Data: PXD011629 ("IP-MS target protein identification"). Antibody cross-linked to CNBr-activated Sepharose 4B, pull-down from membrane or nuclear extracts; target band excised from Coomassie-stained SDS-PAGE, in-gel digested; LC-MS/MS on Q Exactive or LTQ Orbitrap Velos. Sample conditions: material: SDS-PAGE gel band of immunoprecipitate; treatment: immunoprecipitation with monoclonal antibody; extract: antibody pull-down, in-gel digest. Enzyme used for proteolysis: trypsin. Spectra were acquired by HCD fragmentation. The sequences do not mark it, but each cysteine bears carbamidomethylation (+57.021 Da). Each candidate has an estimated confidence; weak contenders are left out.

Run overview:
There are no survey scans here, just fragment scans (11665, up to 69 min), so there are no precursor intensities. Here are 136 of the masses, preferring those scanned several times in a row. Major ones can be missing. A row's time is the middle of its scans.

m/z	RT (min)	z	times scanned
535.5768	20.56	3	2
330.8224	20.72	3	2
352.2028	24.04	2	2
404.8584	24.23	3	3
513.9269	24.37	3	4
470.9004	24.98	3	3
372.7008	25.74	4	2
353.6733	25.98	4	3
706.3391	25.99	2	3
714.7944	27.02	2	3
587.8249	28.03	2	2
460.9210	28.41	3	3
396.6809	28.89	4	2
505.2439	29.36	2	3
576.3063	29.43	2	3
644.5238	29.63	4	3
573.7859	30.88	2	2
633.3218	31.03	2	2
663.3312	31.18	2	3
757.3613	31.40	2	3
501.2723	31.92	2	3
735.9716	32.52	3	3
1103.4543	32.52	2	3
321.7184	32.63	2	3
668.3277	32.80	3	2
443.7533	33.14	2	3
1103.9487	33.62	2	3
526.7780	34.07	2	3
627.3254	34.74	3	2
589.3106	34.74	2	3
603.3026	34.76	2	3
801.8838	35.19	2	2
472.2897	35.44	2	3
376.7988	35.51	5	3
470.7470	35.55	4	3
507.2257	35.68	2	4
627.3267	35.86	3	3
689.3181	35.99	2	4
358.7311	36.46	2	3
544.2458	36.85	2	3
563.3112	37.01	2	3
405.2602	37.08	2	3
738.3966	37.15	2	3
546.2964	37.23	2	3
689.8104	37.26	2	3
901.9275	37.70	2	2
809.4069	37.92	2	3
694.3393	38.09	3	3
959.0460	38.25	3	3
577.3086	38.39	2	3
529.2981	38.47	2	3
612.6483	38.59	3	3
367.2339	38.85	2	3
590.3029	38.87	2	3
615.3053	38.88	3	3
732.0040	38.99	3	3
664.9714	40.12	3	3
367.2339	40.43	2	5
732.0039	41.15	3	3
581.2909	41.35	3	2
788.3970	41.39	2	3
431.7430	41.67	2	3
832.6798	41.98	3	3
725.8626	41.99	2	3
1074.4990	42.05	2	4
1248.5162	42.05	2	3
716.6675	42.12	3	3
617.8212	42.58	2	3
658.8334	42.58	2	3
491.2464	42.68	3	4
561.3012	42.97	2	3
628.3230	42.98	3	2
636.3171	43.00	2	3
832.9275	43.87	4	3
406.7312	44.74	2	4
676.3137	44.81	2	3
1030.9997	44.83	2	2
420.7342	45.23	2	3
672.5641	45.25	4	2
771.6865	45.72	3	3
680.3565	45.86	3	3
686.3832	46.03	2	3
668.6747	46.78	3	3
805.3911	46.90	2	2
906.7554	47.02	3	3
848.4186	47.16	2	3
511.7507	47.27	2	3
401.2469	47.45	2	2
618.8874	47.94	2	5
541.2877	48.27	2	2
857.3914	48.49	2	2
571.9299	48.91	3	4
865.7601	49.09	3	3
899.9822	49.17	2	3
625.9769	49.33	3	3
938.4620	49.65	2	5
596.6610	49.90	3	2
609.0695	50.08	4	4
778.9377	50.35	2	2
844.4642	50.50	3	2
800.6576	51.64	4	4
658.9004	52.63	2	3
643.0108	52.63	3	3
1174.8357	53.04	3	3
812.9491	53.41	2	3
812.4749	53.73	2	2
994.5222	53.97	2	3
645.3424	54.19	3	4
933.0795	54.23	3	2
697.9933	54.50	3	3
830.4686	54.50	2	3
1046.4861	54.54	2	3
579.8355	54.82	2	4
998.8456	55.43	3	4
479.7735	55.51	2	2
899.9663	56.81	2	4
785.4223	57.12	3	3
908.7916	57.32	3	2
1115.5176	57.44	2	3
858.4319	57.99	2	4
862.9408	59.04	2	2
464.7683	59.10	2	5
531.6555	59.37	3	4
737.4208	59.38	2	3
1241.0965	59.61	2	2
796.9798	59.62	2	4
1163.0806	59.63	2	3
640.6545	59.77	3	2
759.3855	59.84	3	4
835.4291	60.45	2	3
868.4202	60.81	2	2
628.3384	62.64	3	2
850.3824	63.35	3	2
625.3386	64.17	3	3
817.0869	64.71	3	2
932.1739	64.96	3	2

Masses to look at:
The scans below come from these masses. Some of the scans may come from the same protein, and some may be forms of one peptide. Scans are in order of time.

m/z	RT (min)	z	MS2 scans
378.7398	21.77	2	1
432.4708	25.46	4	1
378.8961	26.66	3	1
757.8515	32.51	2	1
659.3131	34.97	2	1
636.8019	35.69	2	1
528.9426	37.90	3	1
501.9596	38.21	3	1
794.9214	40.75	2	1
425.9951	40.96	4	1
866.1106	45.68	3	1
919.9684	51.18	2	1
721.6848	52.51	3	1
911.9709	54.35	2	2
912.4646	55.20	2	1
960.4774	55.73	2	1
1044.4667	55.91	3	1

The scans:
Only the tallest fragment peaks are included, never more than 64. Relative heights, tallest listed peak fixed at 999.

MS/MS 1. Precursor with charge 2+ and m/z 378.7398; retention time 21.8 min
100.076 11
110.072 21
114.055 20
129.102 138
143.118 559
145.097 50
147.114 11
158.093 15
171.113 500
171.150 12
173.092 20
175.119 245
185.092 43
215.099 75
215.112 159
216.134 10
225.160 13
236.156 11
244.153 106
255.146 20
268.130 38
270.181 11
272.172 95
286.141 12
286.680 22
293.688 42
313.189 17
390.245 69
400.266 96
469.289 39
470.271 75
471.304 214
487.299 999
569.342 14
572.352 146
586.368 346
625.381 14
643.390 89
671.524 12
Peptide: IGVSKPR
Confidence in the match: possible
Next best: AVVPSKR (possible)
Different peptides fit this precursor.
From: Nudix hydrolase 3 (NUDT3, A0A3L6F0A8, Zea mays), if the peptide is right
Interpreted peaks (top candidate): a2 (143.118); y1-NH3 (158.093); b2 (171.113); y1 (175.119); int(SK) (216.134); y4^2+ (244.153); y2-NH3 (255.146); b3 (270.181); y2 (272.172); y5^2+ (293.688); y6-H2O^2+ (313.189); y3 (400.266); y4-H2O (469.289); y4-NH3 (470.271); y4 (487.299); y5-NH3 (569.342); y5 (586.368); y6-H2O (625.381); y6 (643.390)

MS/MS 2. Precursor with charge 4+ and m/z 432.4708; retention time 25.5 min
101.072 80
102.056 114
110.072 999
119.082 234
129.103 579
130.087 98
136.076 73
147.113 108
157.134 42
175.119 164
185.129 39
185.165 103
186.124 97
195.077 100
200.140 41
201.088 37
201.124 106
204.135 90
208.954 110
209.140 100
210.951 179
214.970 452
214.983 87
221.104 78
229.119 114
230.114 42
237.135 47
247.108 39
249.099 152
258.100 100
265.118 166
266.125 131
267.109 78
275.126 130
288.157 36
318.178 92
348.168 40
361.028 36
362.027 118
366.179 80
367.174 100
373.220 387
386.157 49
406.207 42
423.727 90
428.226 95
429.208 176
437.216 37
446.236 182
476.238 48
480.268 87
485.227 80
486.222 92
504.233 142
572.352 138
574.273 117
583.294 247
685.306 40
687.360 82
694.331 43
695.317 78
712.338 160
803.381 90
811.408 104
Peptide: TQHHVEALVEHQNGK
Confidence in the match: confident
From: Large ribosomal subunit protein uL18m (MRPL18, Q9H0U6, Homo sapiens)
Interpreted peaks: immonium Q (101.072); immonium E (102.056); immonium H (110.072); y1-H2O (129.103); y1-NH3 (130.087); y1 (147.113); y2-H2O (186.124); y2 (204.135); b2 (230.114); y3 (318.178); int(HVE-H2O) (348.168); int(HVE) (366.179); b3 (367.174); y7^2+ (406.207); y4-H2O (428.226); y4-NH3 (429.208); int(HVEA) (437.216); y4 (446.236); a4 (476.238); b4-H2O (486.222); b4 (504.233); y5 (583.294); y6-H2O (694.331); y6-NH3 (695.317); y6 (712.338); b7 (803.381); y7 (811.408)

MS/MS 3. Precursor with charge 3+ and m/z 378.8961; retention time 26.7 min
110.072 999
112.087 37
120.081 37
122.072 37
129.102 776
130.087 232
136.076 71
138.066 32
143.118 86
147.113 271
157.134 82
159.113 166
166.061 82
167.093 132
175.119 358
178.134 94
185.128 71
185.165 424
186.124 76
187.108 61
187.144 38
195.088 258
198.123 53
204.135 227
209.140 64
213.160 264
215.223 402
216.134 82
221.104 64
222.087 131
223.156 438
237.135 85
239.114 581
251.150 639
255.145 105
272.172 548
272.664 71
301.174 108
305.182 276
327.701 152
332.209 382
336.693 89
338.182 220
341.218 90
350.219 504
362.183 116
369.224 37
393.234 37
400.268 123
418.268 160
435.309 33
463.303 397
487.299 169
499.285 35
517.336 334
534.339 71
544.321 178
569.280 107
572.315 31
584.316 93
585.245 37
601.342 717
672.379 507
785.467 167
Peptide: HLVLAGGSKPR
Confidence in the match: confident
From: Transcription elongation factor SPT5 (SUPT5H, O00267, Homo sapiens)
Interpreted peaks: immonium H (110.072); immonium R-NH3 (112.087); int(LA-CO) (157.134); y1 (175.119); int(LA) (185.128); int(LV-CO) (185.165); int(SK-H2O) (198.123); int(LV) (213.160); int(SK) (216.134); a2 (223.156); b2 (251.150); y2-NH3 (255.145); y2 (272.172); y5^2+ (272.664); y6^2+ (301.174); b3-H2O (332.209); y7^2+ (336.693); int(VLAG) (341.218); b3 (350.219); y8^2+ (393.234); y3 (400.268); a4 (435.309); b4 (463.303); y4 (487.299); b5 (534.339); y5 (544.321); y6-NH3 (584.316); y6 (601.342); y7 (672.379); y8 (785.467)

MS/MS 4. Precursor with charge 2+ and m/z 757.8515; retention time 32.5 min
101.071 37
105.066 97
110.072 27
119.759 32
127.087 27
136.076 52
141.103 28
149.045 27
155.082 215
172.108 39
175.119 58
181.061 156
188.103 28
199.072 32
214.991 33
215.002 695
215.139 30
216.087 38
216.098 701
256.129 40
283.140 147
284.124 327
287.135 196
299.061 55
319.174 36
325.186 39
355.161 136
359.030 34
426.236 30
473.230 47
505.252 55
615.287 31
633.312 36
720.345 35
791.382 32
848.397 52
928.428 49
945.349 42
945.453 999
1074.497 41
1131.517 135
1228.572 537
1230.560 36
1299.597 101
Peptide: SQAPGQ(+0.98)PGASQWGSR
Confidence in the match: confident
From: DAZ-associated protein 1 (DAZAP1, Q96EP5, Homo sapiens)
Interpreted peaks: immonium Q (101.071); int(PG-CO) (127.087); int(PG) (155.082); y1 (175.119); a2 (188.103); b2-NH3 (199.072); b2 (216.098); int(PGQ(+0.98)) (284.124); b3 (287.135); y3 (319.174); int(APGQ(+0.98)) (355.161); y9^2+ (473.230); y4 (505.252); y5 (633.312); y6 (720.345); y7 (791.382); y8 (848.397); y9-NH3 (928.428); y9 (945.453); y10 (1074.497); y11 (1131.517); y12 (1228.572); y13 (1299.597)

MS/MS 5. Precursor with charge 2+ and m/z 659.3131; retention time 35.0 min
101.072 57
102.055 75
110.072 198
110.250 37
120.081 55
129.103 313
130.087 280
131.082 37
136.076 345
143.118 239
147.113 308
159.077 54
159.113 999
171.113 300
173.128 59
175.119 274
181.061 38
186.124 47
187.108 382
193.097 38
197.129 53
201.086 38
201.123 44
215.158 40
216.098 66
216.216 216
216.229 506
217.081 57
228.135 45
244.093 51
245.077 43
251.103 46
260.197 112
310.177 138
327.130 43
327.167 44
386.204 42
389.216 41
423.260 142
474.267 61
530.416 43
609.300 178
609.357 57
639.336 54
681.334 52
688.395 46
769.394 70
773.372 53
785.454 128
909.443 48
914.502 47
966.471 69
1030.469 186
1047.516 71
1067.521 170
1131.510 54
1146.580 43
Peptide: SVTGGM(+15.99)CSVYLK
Confidence in the match: confident
From: Transcription elongation factor SPT5 (SUPT5H, O00267, Homo sapiens)
Interpreted peaks: y1-H2O (129.103); y1-NH3 (130.087); int(TG-CO) (131.082); immonium Y (136.076); y1 (147.113); int(TG) (159.077); a2 (159.113); int(VT-CO) (173.128); b2 (187.108); int(VT) (201.123); int(TGG) (216.098); y2 (260.197); b4-H2O (327.167); y3 (423.260); y5 (609.357); y6 (769.394); y9-CH4SO (966.471); y9 (1030.469); y10-CH4SO (1067.521); y10 (1131.510)

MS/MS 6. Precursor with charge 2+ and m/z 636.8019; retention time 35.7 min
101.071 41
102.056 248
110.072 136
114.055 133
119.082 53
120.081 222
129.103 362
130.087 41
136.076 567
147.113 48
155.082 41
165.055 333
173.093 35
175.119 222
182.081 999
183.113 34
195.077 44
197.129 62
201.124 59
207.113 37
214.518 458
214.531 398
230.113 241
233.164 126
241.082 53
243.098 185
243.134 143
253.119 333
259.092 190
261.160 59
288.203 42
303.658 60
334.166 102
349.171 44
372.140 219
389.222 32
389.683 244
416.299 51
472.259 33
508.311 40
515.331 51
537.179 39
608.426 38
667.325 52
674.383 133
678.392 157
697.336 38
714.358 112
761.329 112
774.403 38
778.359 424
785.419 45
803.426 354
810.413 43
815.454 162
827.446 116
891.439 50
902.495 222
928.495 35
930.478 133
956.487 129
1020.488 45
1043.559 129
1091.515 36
Peptide: KLM(+15.99)M(+15.99)NQLEAY
Confidence in the match: confident
From: Mitochondrial ornithine transporter 1 (SLC25A15, Q9Y619, Homo sapiens)
Interpreted peaks: immonium Q (101.071); immonium E (102.056); immonium Y (136.076); y1 (182.081); y2 (253.119); b3 (389.222); b6^2+ (389.683); b4-CH4SO (472.259); int(M(+15.99)M(+15.99)NQ) (537.179); b6-CH4SO (714.358); b6-NH3 (761.329); b6 (778.359); b7-CH4SO (827.446); b7 (891.439); b8-CH4SO (956.487); b8 (1020.488); b9 (1091.515)

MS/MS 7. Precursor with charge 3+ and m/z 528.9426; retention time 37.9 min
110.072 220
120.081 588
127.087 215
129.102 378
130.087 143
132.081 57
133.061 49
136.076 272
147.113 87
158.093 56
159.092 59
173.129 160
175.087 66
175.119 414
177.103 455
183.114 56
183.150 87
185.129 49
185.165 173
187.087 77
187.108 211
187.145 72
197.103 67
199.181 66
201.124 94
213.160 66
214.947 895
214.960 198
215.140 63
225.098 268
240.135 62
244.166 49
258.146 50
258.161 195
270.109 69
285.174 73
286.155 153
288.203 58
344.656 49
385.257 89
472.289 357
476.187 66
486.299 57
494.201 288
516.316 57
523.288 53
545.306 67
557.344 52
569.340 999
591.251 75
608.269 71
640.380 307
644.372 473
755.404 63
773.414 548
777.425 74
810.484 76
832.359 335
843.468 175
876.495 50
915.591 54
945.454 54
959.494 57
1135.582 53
Peptide: SHPGDPPSGLAPPLSR
Confidence in the match: confident
From: Alpha-(1,3)-fucosyltransferase 4 (FUT4, P22083, Homo sapiens)
Interpreted peaks: immonium H (110.072); y1-NH3 (158.093); y1 (175.119); a2 (197.103); b2 (225.098); int(SGL-H2O) (240.135); int(SGL) (258.146); int(PGD) (270.109); y5^2+ (285.174); b7^2+ (344.656); y4 (472.289); b5-H2O (476.187); b5 (494.201); int(PPSGLA) (523.288); y5 (569.340); b6 (591.251); y6 (640.380); y8 (810.484); b9 (832.359); b10 (945.454)

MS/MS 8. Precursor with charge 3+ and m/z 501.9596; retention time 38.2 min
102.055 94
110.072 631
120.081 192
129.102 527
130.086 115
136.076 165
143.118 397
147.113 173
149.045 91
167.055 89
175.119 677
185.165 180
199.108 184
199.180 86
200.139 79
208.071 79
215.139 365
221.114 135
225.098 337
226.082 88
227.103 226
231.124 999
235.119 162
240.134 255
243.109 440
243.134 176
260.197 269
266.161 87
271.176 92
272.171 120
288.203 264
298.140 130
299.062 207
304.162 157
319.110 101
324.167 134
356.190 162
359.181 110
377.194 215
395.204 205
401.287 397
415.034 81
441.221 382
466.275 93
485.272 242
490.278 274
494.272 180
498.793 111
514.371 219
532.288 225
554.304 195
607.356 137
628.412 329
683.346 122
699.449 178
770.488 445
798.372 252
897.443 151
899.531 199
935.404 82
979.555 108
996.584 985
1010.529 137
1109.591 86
Peptide: IEKHPEAANLLLR
Confidence in the match: confident
From: Transcription termination factor 3, mitochondrial (MTERF3, Q96E29, Homo sapiens)
Interpreted peaks: immonium E (102.055); immonium H (110.072); y1 (175.119); a2 (215.139); b2 (243.134); y2-NH3 (271.176); y2 (288.203); int(PEA) (298.140); b6-NH3^2+ (359.181); int(EKH-H2O) (377.194); int(EKH) (395.204); y3 (401.287); b4-H2O (490.278); y9^2+ (498.793); y4 (514.371); y5 (628.412); y6 (699.449); y7 (770.488); y8 (899.531); y9-NH3 (979.555); y9 (996.584)

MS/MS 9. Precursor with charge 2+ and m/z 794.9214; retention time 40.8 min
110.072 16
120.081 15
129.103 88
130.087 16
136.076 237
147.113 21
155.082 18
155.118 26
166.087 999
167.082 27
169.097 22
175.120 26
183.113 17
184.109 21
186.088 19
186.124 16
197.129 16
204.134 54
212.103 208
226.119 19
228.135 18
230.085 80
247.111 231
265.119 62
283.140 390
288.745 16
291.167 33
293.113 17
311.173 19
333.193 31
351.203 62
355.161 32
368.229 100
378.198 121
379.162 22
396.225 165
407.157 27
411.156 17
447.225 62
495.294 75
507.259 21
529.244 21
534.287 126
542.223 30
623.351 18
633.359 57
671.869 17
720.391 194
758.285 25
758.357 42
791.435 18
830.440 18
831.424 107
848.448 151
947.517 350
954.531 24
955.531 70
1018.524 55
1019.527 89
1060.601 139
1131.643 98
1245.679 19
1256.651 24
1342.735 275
Peptide: VM(+15.99)PNAIVQSVGVSSGK
Confidence in the match: confident
From: Apoptosis-inducing factor 1, mitochondrial (AIFM1, O95831, Homo sapiens)
Interpreted peaks: y1-H2O (129.103); y1-NH3 (130.087); y1 (147.113); b2-CH4SO (183.113); y2-H2O (186.124); y2 (204.134); b2 (247.111); int(PNA) (283.140); y3 (291.167); y4 (378.198); int(PNAI) (396.225); int(PNAIV) (495.294); b5 (529.244); y6 (534.287); int(PNAIVQ) (623.351); y7 (633.359); y14^2+ (671.869); y8 (720.391); y9-H2O (830.440); y9-NH3 (831.424); y9 (848.448); y10 (947.517); y11 (1060.601); y12 (1131.643); y13 (1245.679); y14 (1342.735)

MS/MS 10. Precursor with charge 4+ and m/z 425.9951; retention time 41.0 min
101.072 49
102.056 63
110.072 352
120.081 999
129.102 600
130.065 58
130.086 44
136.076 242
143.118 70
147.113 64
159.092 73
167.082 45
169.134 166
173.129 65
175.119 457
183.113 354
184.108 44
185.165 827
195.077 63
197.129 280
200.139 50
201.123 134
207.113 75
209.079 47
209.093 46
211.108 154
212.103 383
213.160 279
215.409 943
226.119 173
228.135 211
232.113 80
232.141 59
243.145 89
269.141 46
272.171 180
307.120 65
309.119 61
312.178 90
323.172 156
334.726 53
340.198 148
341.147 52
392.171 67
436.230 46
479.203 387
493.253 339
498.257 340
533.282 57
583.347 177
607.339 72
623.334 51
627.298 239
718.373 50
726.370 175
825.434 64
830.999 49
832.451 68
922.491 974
Peptide: IVLNPNKPVVEWHR
Confidence in the match: confident
From: ADP-dependent glucokinase (ADPGK, Q9BRR6, Homo sapiens)
Interpreted peaks: immonium E (102.056); immonium H (110.072); immonium W (159.092); y1 (175.119); a2 (185.165); b2 (213.160); y2 (312.178); int(PNK) (340.198); y3 (498.257); y4 (627.298); y5 (726.370); y6 (825.434); y7 (922.491)

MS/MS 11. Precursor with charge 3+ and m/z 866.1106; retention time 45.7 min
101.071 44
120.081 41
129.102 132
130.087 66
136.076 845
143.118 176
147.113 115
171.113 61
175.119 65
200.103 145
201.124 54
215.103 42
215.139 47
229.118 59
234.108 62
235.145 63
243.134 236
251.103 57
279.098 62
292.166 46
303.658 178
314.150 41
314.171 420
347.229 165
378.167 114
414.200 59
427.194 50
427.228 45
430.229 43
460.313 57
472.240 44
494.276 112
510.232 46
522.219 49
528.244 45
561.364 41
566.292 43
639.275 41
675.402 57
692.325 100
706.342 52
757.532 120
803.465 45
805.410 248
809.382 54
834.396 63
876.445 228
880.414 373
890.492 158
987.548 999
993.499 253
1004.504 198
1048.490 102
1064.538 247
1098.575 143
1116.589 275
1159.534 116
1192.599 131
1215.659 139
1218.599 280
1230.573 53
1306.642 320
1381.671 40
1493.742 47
Peptide: GIYKDDIAQVDYVEPSQNTISLK
Confidence in the match: likely
Next best: GLYKDDIAQVDYVEPSQNTISLK (unlikely)
Mass alone cannot separate the I and L versions.
From: Transcription elongation factor SPT5 (SUPT5H, O00267, Homo sapiens)
Interpreted peaks (top candidate): immonium Q (101.071); y1-H2O (129.102); y1-NH3 (130.087); immonium Y (136.076); a2 (143.118); y1 (147.113); b2 (171.113); int(AQ) (200.103); int(IS) (201.124); int(VD) (215.103); int(TI) (215.139); int(DI) (229.118); int(DY-CO) (251.103); int(DY) (279.098); int(YK) (292.166); y3 (347.229); int(VDY) (378.167); int(AQVD) (414.200); int(PSQN) (427.194); y4 (460.313); int(KDDI) (472.240); y9^2+ (494.276); int(YKDD) (522.219); int(PSQNT) (528.244); y5 (561.364); y6 (675.402); b6 (692.325); y7 (803.465); b7 (805.410); b8 (876.445); y8 (890.492); y9 (987.548); b9 (1004.504); y10-H2O (1098.575); y10 (1116.589); y11 (1215.659); b11 (1218.599); b12 (1381.671); y13 (1493.742)

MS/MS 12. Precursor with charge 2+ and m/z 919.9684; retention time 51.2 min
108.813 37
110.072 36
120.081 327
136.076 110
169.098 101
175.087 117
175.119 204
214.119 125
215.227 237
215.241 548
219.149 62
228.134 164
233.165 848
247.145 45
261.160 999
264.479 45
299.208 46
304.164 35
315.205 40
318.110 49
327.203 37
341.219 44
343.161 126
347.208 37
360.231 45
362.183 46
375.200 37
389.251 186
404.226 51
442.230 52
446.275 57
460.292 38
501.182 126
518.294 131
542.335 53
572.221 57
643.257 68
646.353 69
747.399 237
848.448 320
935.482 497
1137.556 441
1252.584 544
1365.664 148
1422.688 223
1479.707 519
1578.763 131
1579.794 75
Peptide: LFVGGLDW(+15.99)STTQETLR
Confidence in the match: probable
From: DAZ-associated protein 1 (DAZAP1, Q96EP5, Homo sapiens)
Interpreted peaks: immonium F (120.081); y1 (175.119); int(VGG) (214.119); int(FV-CO) (219.149); int(GGL) (228.134); a2 (233.165); int(FV) (247.145); b2 (261.160); int(FVG) (304.164); int(DW(+15.99)) (318.110); int(VGGL) (327.203); int(GGLD) (343.161); b3 (360.231); y3 (389.251); y4 (518.294); y5 (646.353); y6 (747.399); y7 (848.448); y8 (935.482); y9 (1137.556); y10 (1252.584); y11 (1365.664); y12 (1422.688); y13 (1479.707)

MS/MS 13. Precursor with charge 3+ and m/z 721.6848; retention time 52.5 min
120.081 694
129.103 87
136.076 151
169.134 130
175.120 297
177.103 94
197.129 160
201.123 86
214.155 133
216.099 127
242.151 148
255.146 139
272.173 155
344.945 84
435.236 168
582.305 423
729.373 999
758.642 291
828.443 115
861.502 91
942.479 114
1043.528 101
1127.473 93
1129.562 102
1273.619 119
Peptide: QLVTSM(+15.99)DVTETNVFFYPR
Confidence in the match: confident
From: Protein transport protein Sec24C (SEC24C, P53992, Homo sapiens)
Interpreted peaks: immonium F (120.081); immonium Y (136.076); y1 (175.120); int(VT) (201.123); a2 (214.155); int(TN) (216.099); b2 (242.151); y2-NH3 (255.146); y2 (272.173); y3 (435.236); y4 (582.305); y5 (729.373); y6 (828.443); y7 (942.479); y8 (1043.528); y10 (1273.619)

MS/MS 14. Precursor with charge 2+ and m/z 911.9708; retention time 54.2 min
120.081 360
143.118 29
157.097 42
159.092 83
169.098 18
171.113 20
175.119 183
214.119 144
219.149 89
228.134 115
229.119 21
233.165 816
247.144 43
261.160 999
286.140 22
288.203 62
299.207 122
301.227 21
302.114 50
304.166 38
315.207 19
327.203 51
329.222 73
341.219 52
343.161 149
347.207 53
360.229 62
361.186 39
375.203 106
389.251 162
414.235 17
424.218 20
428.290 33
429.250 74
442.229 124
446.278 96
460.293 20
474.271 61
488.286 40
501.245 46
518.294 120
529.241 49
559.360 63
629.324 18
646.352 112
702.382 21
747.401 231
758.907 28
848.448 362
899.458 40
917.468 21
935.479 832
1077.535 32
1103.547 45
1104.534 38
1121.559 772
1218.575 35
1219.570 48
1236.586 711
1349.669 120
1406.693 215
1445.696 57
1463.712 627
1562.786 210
Compared with scan 12, this peptide measures about 16.00 Da lighter. Recurring here: scan 12's b3, y1, y3, y4, y5, y6, y7 and y8. Shifted by that mass: scan 12's y9 to 1121.559, y10 to 1236.586, y11 to 1349.669, y12 to 1406.693, y13 to 1463.712.
Peptide: LFVGGLDWSTTQETLR
Confidence in the match: confident
From: DAZ-associated protein 1 (DAZAP1, Q96EP5, Homo sapiens)
Interpreted peaks: immonium F (120.081); int(GL-CO) (143.118); int(VG) (157.097); immonium W (159.092); int(GL) (171.113); y1 (175.119); int(VGG) (214.119); int(FV-CO) (219.149); int(GGL) (228.134); int(LD) (229.119); a2 (233.165); int(FV) (247.144); b2 (261.160); int(GLD) (286.140); y2 (288.203); int(DW) (302.114); int(FVG) (304.166); int(VGGL) (327.203); int(GGLD) (343.161); b3 (360.229); int(FVGG) (361.186); y3 (389.251); a5 (446.278); b5 (474.271); y4 (518.294); y5-NH3 (629.324); y5 (646.352); b7 (702.382); y6 (747.401); y7 (848.448); y8-H2O (917.468); y8 (935.479); y9-H2O (1103.547); y9-NH3 (1104.534); y9 (1121.559); y10-H2O (1218.575); y10-NH3 (1219.570); y10 (1236.586); y11 (1349.669); y12 (1406.693); y13-H2O (1445.696); y13 (1463.712); y14 (1562.786)

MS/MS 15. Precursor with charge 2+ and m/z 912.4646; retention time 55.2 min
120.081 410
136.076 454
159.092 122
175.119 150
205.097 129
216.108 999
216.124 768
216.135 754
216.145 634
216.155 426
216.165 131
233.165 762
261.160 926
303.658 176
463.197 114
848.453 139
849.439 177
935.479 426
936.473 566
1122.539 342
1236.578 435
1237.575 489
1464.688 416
Against scan 14, the neutral mass is about 0.99 Da heavier. Recurring here: scan 14's b2 and y1. Shifted by that mass: that scan's y7 to 849.439, y8 to 936.473, y9 to 1122.539, y10 to 1237.575, y13 to 1464.688.
Peptide: LFVGGLDWSTTQ(+0.98)ETLR
Confidence in the match: likely
From: DAZ-associated protein 1 (DAZAP1, Q96EP5, Homo sapiens), if the peptide is right
Interpreted peaks: immonium F (120.081); immonium W (159.092); y1 (175.119); a2 (233.165); b2 (261.160); y7 (849.439); y8 (936.473); y9 (1122.539); y10 (1237.575); y13 (1464.688)

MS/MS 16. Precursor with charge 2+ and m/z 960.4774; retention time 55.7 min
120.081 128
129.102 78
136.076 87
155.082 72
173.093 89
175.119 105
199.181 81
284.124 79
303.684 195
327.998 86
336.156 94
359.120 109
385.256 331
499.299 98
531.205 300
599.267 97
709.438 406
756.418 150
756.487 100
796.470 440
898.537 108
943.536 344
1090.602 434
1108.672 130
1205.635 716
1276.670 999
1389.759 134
Peptide: no reliable match

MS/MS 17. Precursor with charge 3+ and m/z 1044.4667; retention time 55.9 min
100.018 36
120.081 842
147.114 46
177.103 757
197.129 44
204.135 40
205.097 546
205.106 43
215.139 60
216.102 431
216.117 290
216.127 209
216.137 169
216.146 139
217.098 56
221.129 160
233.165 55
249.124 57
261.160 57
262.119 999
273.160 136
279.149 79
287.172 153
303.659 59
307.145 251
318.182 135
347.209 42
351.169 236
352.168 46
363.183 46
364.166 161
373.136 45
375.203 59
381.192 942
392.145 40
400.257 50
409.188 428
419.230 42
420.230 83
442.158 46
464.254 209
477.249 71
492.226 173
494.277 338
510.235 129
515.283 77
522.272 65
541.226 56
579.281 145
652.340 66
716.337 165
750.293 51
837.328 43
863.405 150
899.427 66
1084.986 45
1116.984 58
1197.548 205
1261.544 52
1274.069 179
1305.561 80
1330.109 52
Peptide: GFGFITFEDEQSVDQAVNM(+15.99)HFHDIM(+15.99)GK
Confidence in the match: confident
From: DAZ-associated protein 1 (DAZAP1, Q96EP5, Homo sapiens)
Interpreted peaks: immonium F (120.081); y1 (147.114); a2 (177.103); int(IT-H2O) (197.129); y2 (204.135); b2 (205.097); int(IT) (215.139); int(TF-CO) (221.129); int(FI-CO) (233.165); int(TF) (249.124); int(FI) (261.160); b3 (262.119); y3-CH4SO (287.172); int(GFI) (318.182); y3 (351.169); int(FGF) (352.168); int(DEQ) (373.136); a4 (381.192); int(FED) (392.145); y4-CH4SO (400.257); b4 (409.188); int(GFIT) (419.230); y4 (464.254); y8-NH3^2+ (492.226); a5 (494.277); y5-CH4SO (515.283); b5 (522.272); y5 (579.281); y6-CH4SO (652.340); y6 (716.337); y7 (863.405); b8 (899.427); y19-CH4SO^2+ (1084.986); y19^2+ (1116.984); y10-CH4SO (1197.548); y10 (1261.544); y22^2+ (1305.561)

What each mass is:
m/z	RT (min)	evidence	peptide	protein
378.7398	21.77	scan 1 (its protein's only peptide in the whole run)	IGVSKPR (uncertain)	NUDT3, if the peptide is right (rests on one peptide)
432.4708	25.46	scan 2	TQHHVEALVEHQNGK	MRPL18
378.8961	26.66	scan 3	HLVLAGGSKPR	SUPT5H
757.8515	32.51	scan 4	SQAPGQ(+0.98)PGASQWGSR	DAZAP1
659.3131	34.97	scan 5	SVTGGM(+15.99)CSVYLK	SUPT5H
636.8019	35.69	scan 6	KLM(+15.99)M(+15.99)NQLEAY	SLC25A15
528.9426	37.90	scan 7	SHPGDPPSGLAPPLSR	FUT4
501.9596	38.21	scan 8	IEKHPEAANLLLR	MTERF3
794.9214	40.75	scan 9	VM(+15.99)PNAIVQSVGVSSGK	AIFM1
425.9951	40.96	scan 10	IVLNPNKPVVEWHR	ADPGK
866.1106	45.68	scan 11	GIYKDDIAQVDYVEPSQNTISLK (I or L uncertain)	SUPT5H
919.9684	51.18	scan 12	LFVGGLDW(+15.99)STTQETLR	DAZAP1
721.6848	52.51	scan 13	QLVTSM(+15.99)DVTETNVFFYPR	SEC24C
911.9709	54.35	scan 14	LFVGGLDWSTTQETLR	DAZAP1
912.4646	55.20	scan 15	LFVGGLDWSTTQ(+0.98)ETLR (uncertain)	DAZAP1, if the peptide is right
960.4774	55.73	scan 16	not assigned	-
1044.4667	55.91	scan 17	GFGFITFEDEQSVDQAVNM(+15.99)HFHDIM(+15.99)GK	DAZAP1

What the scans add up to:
- Scans 3, 5 and 11: 3 peptides of Transcription elongation factor SPT5 (SUPT5H, O00267, Homo sapiens). These scans cover residues 284-306, 642-652 and 1006-1017 of its 1087 residues.
- Scans 4, 12, 14 and 17: 3 peptides of DAZ-associated protein 1 (DAZAP1, Q96EP5, Homo sapiens). These scans cover residues 12-27, 155-181 and 195-209 of its 407 residues. Scan 15 may belong here too.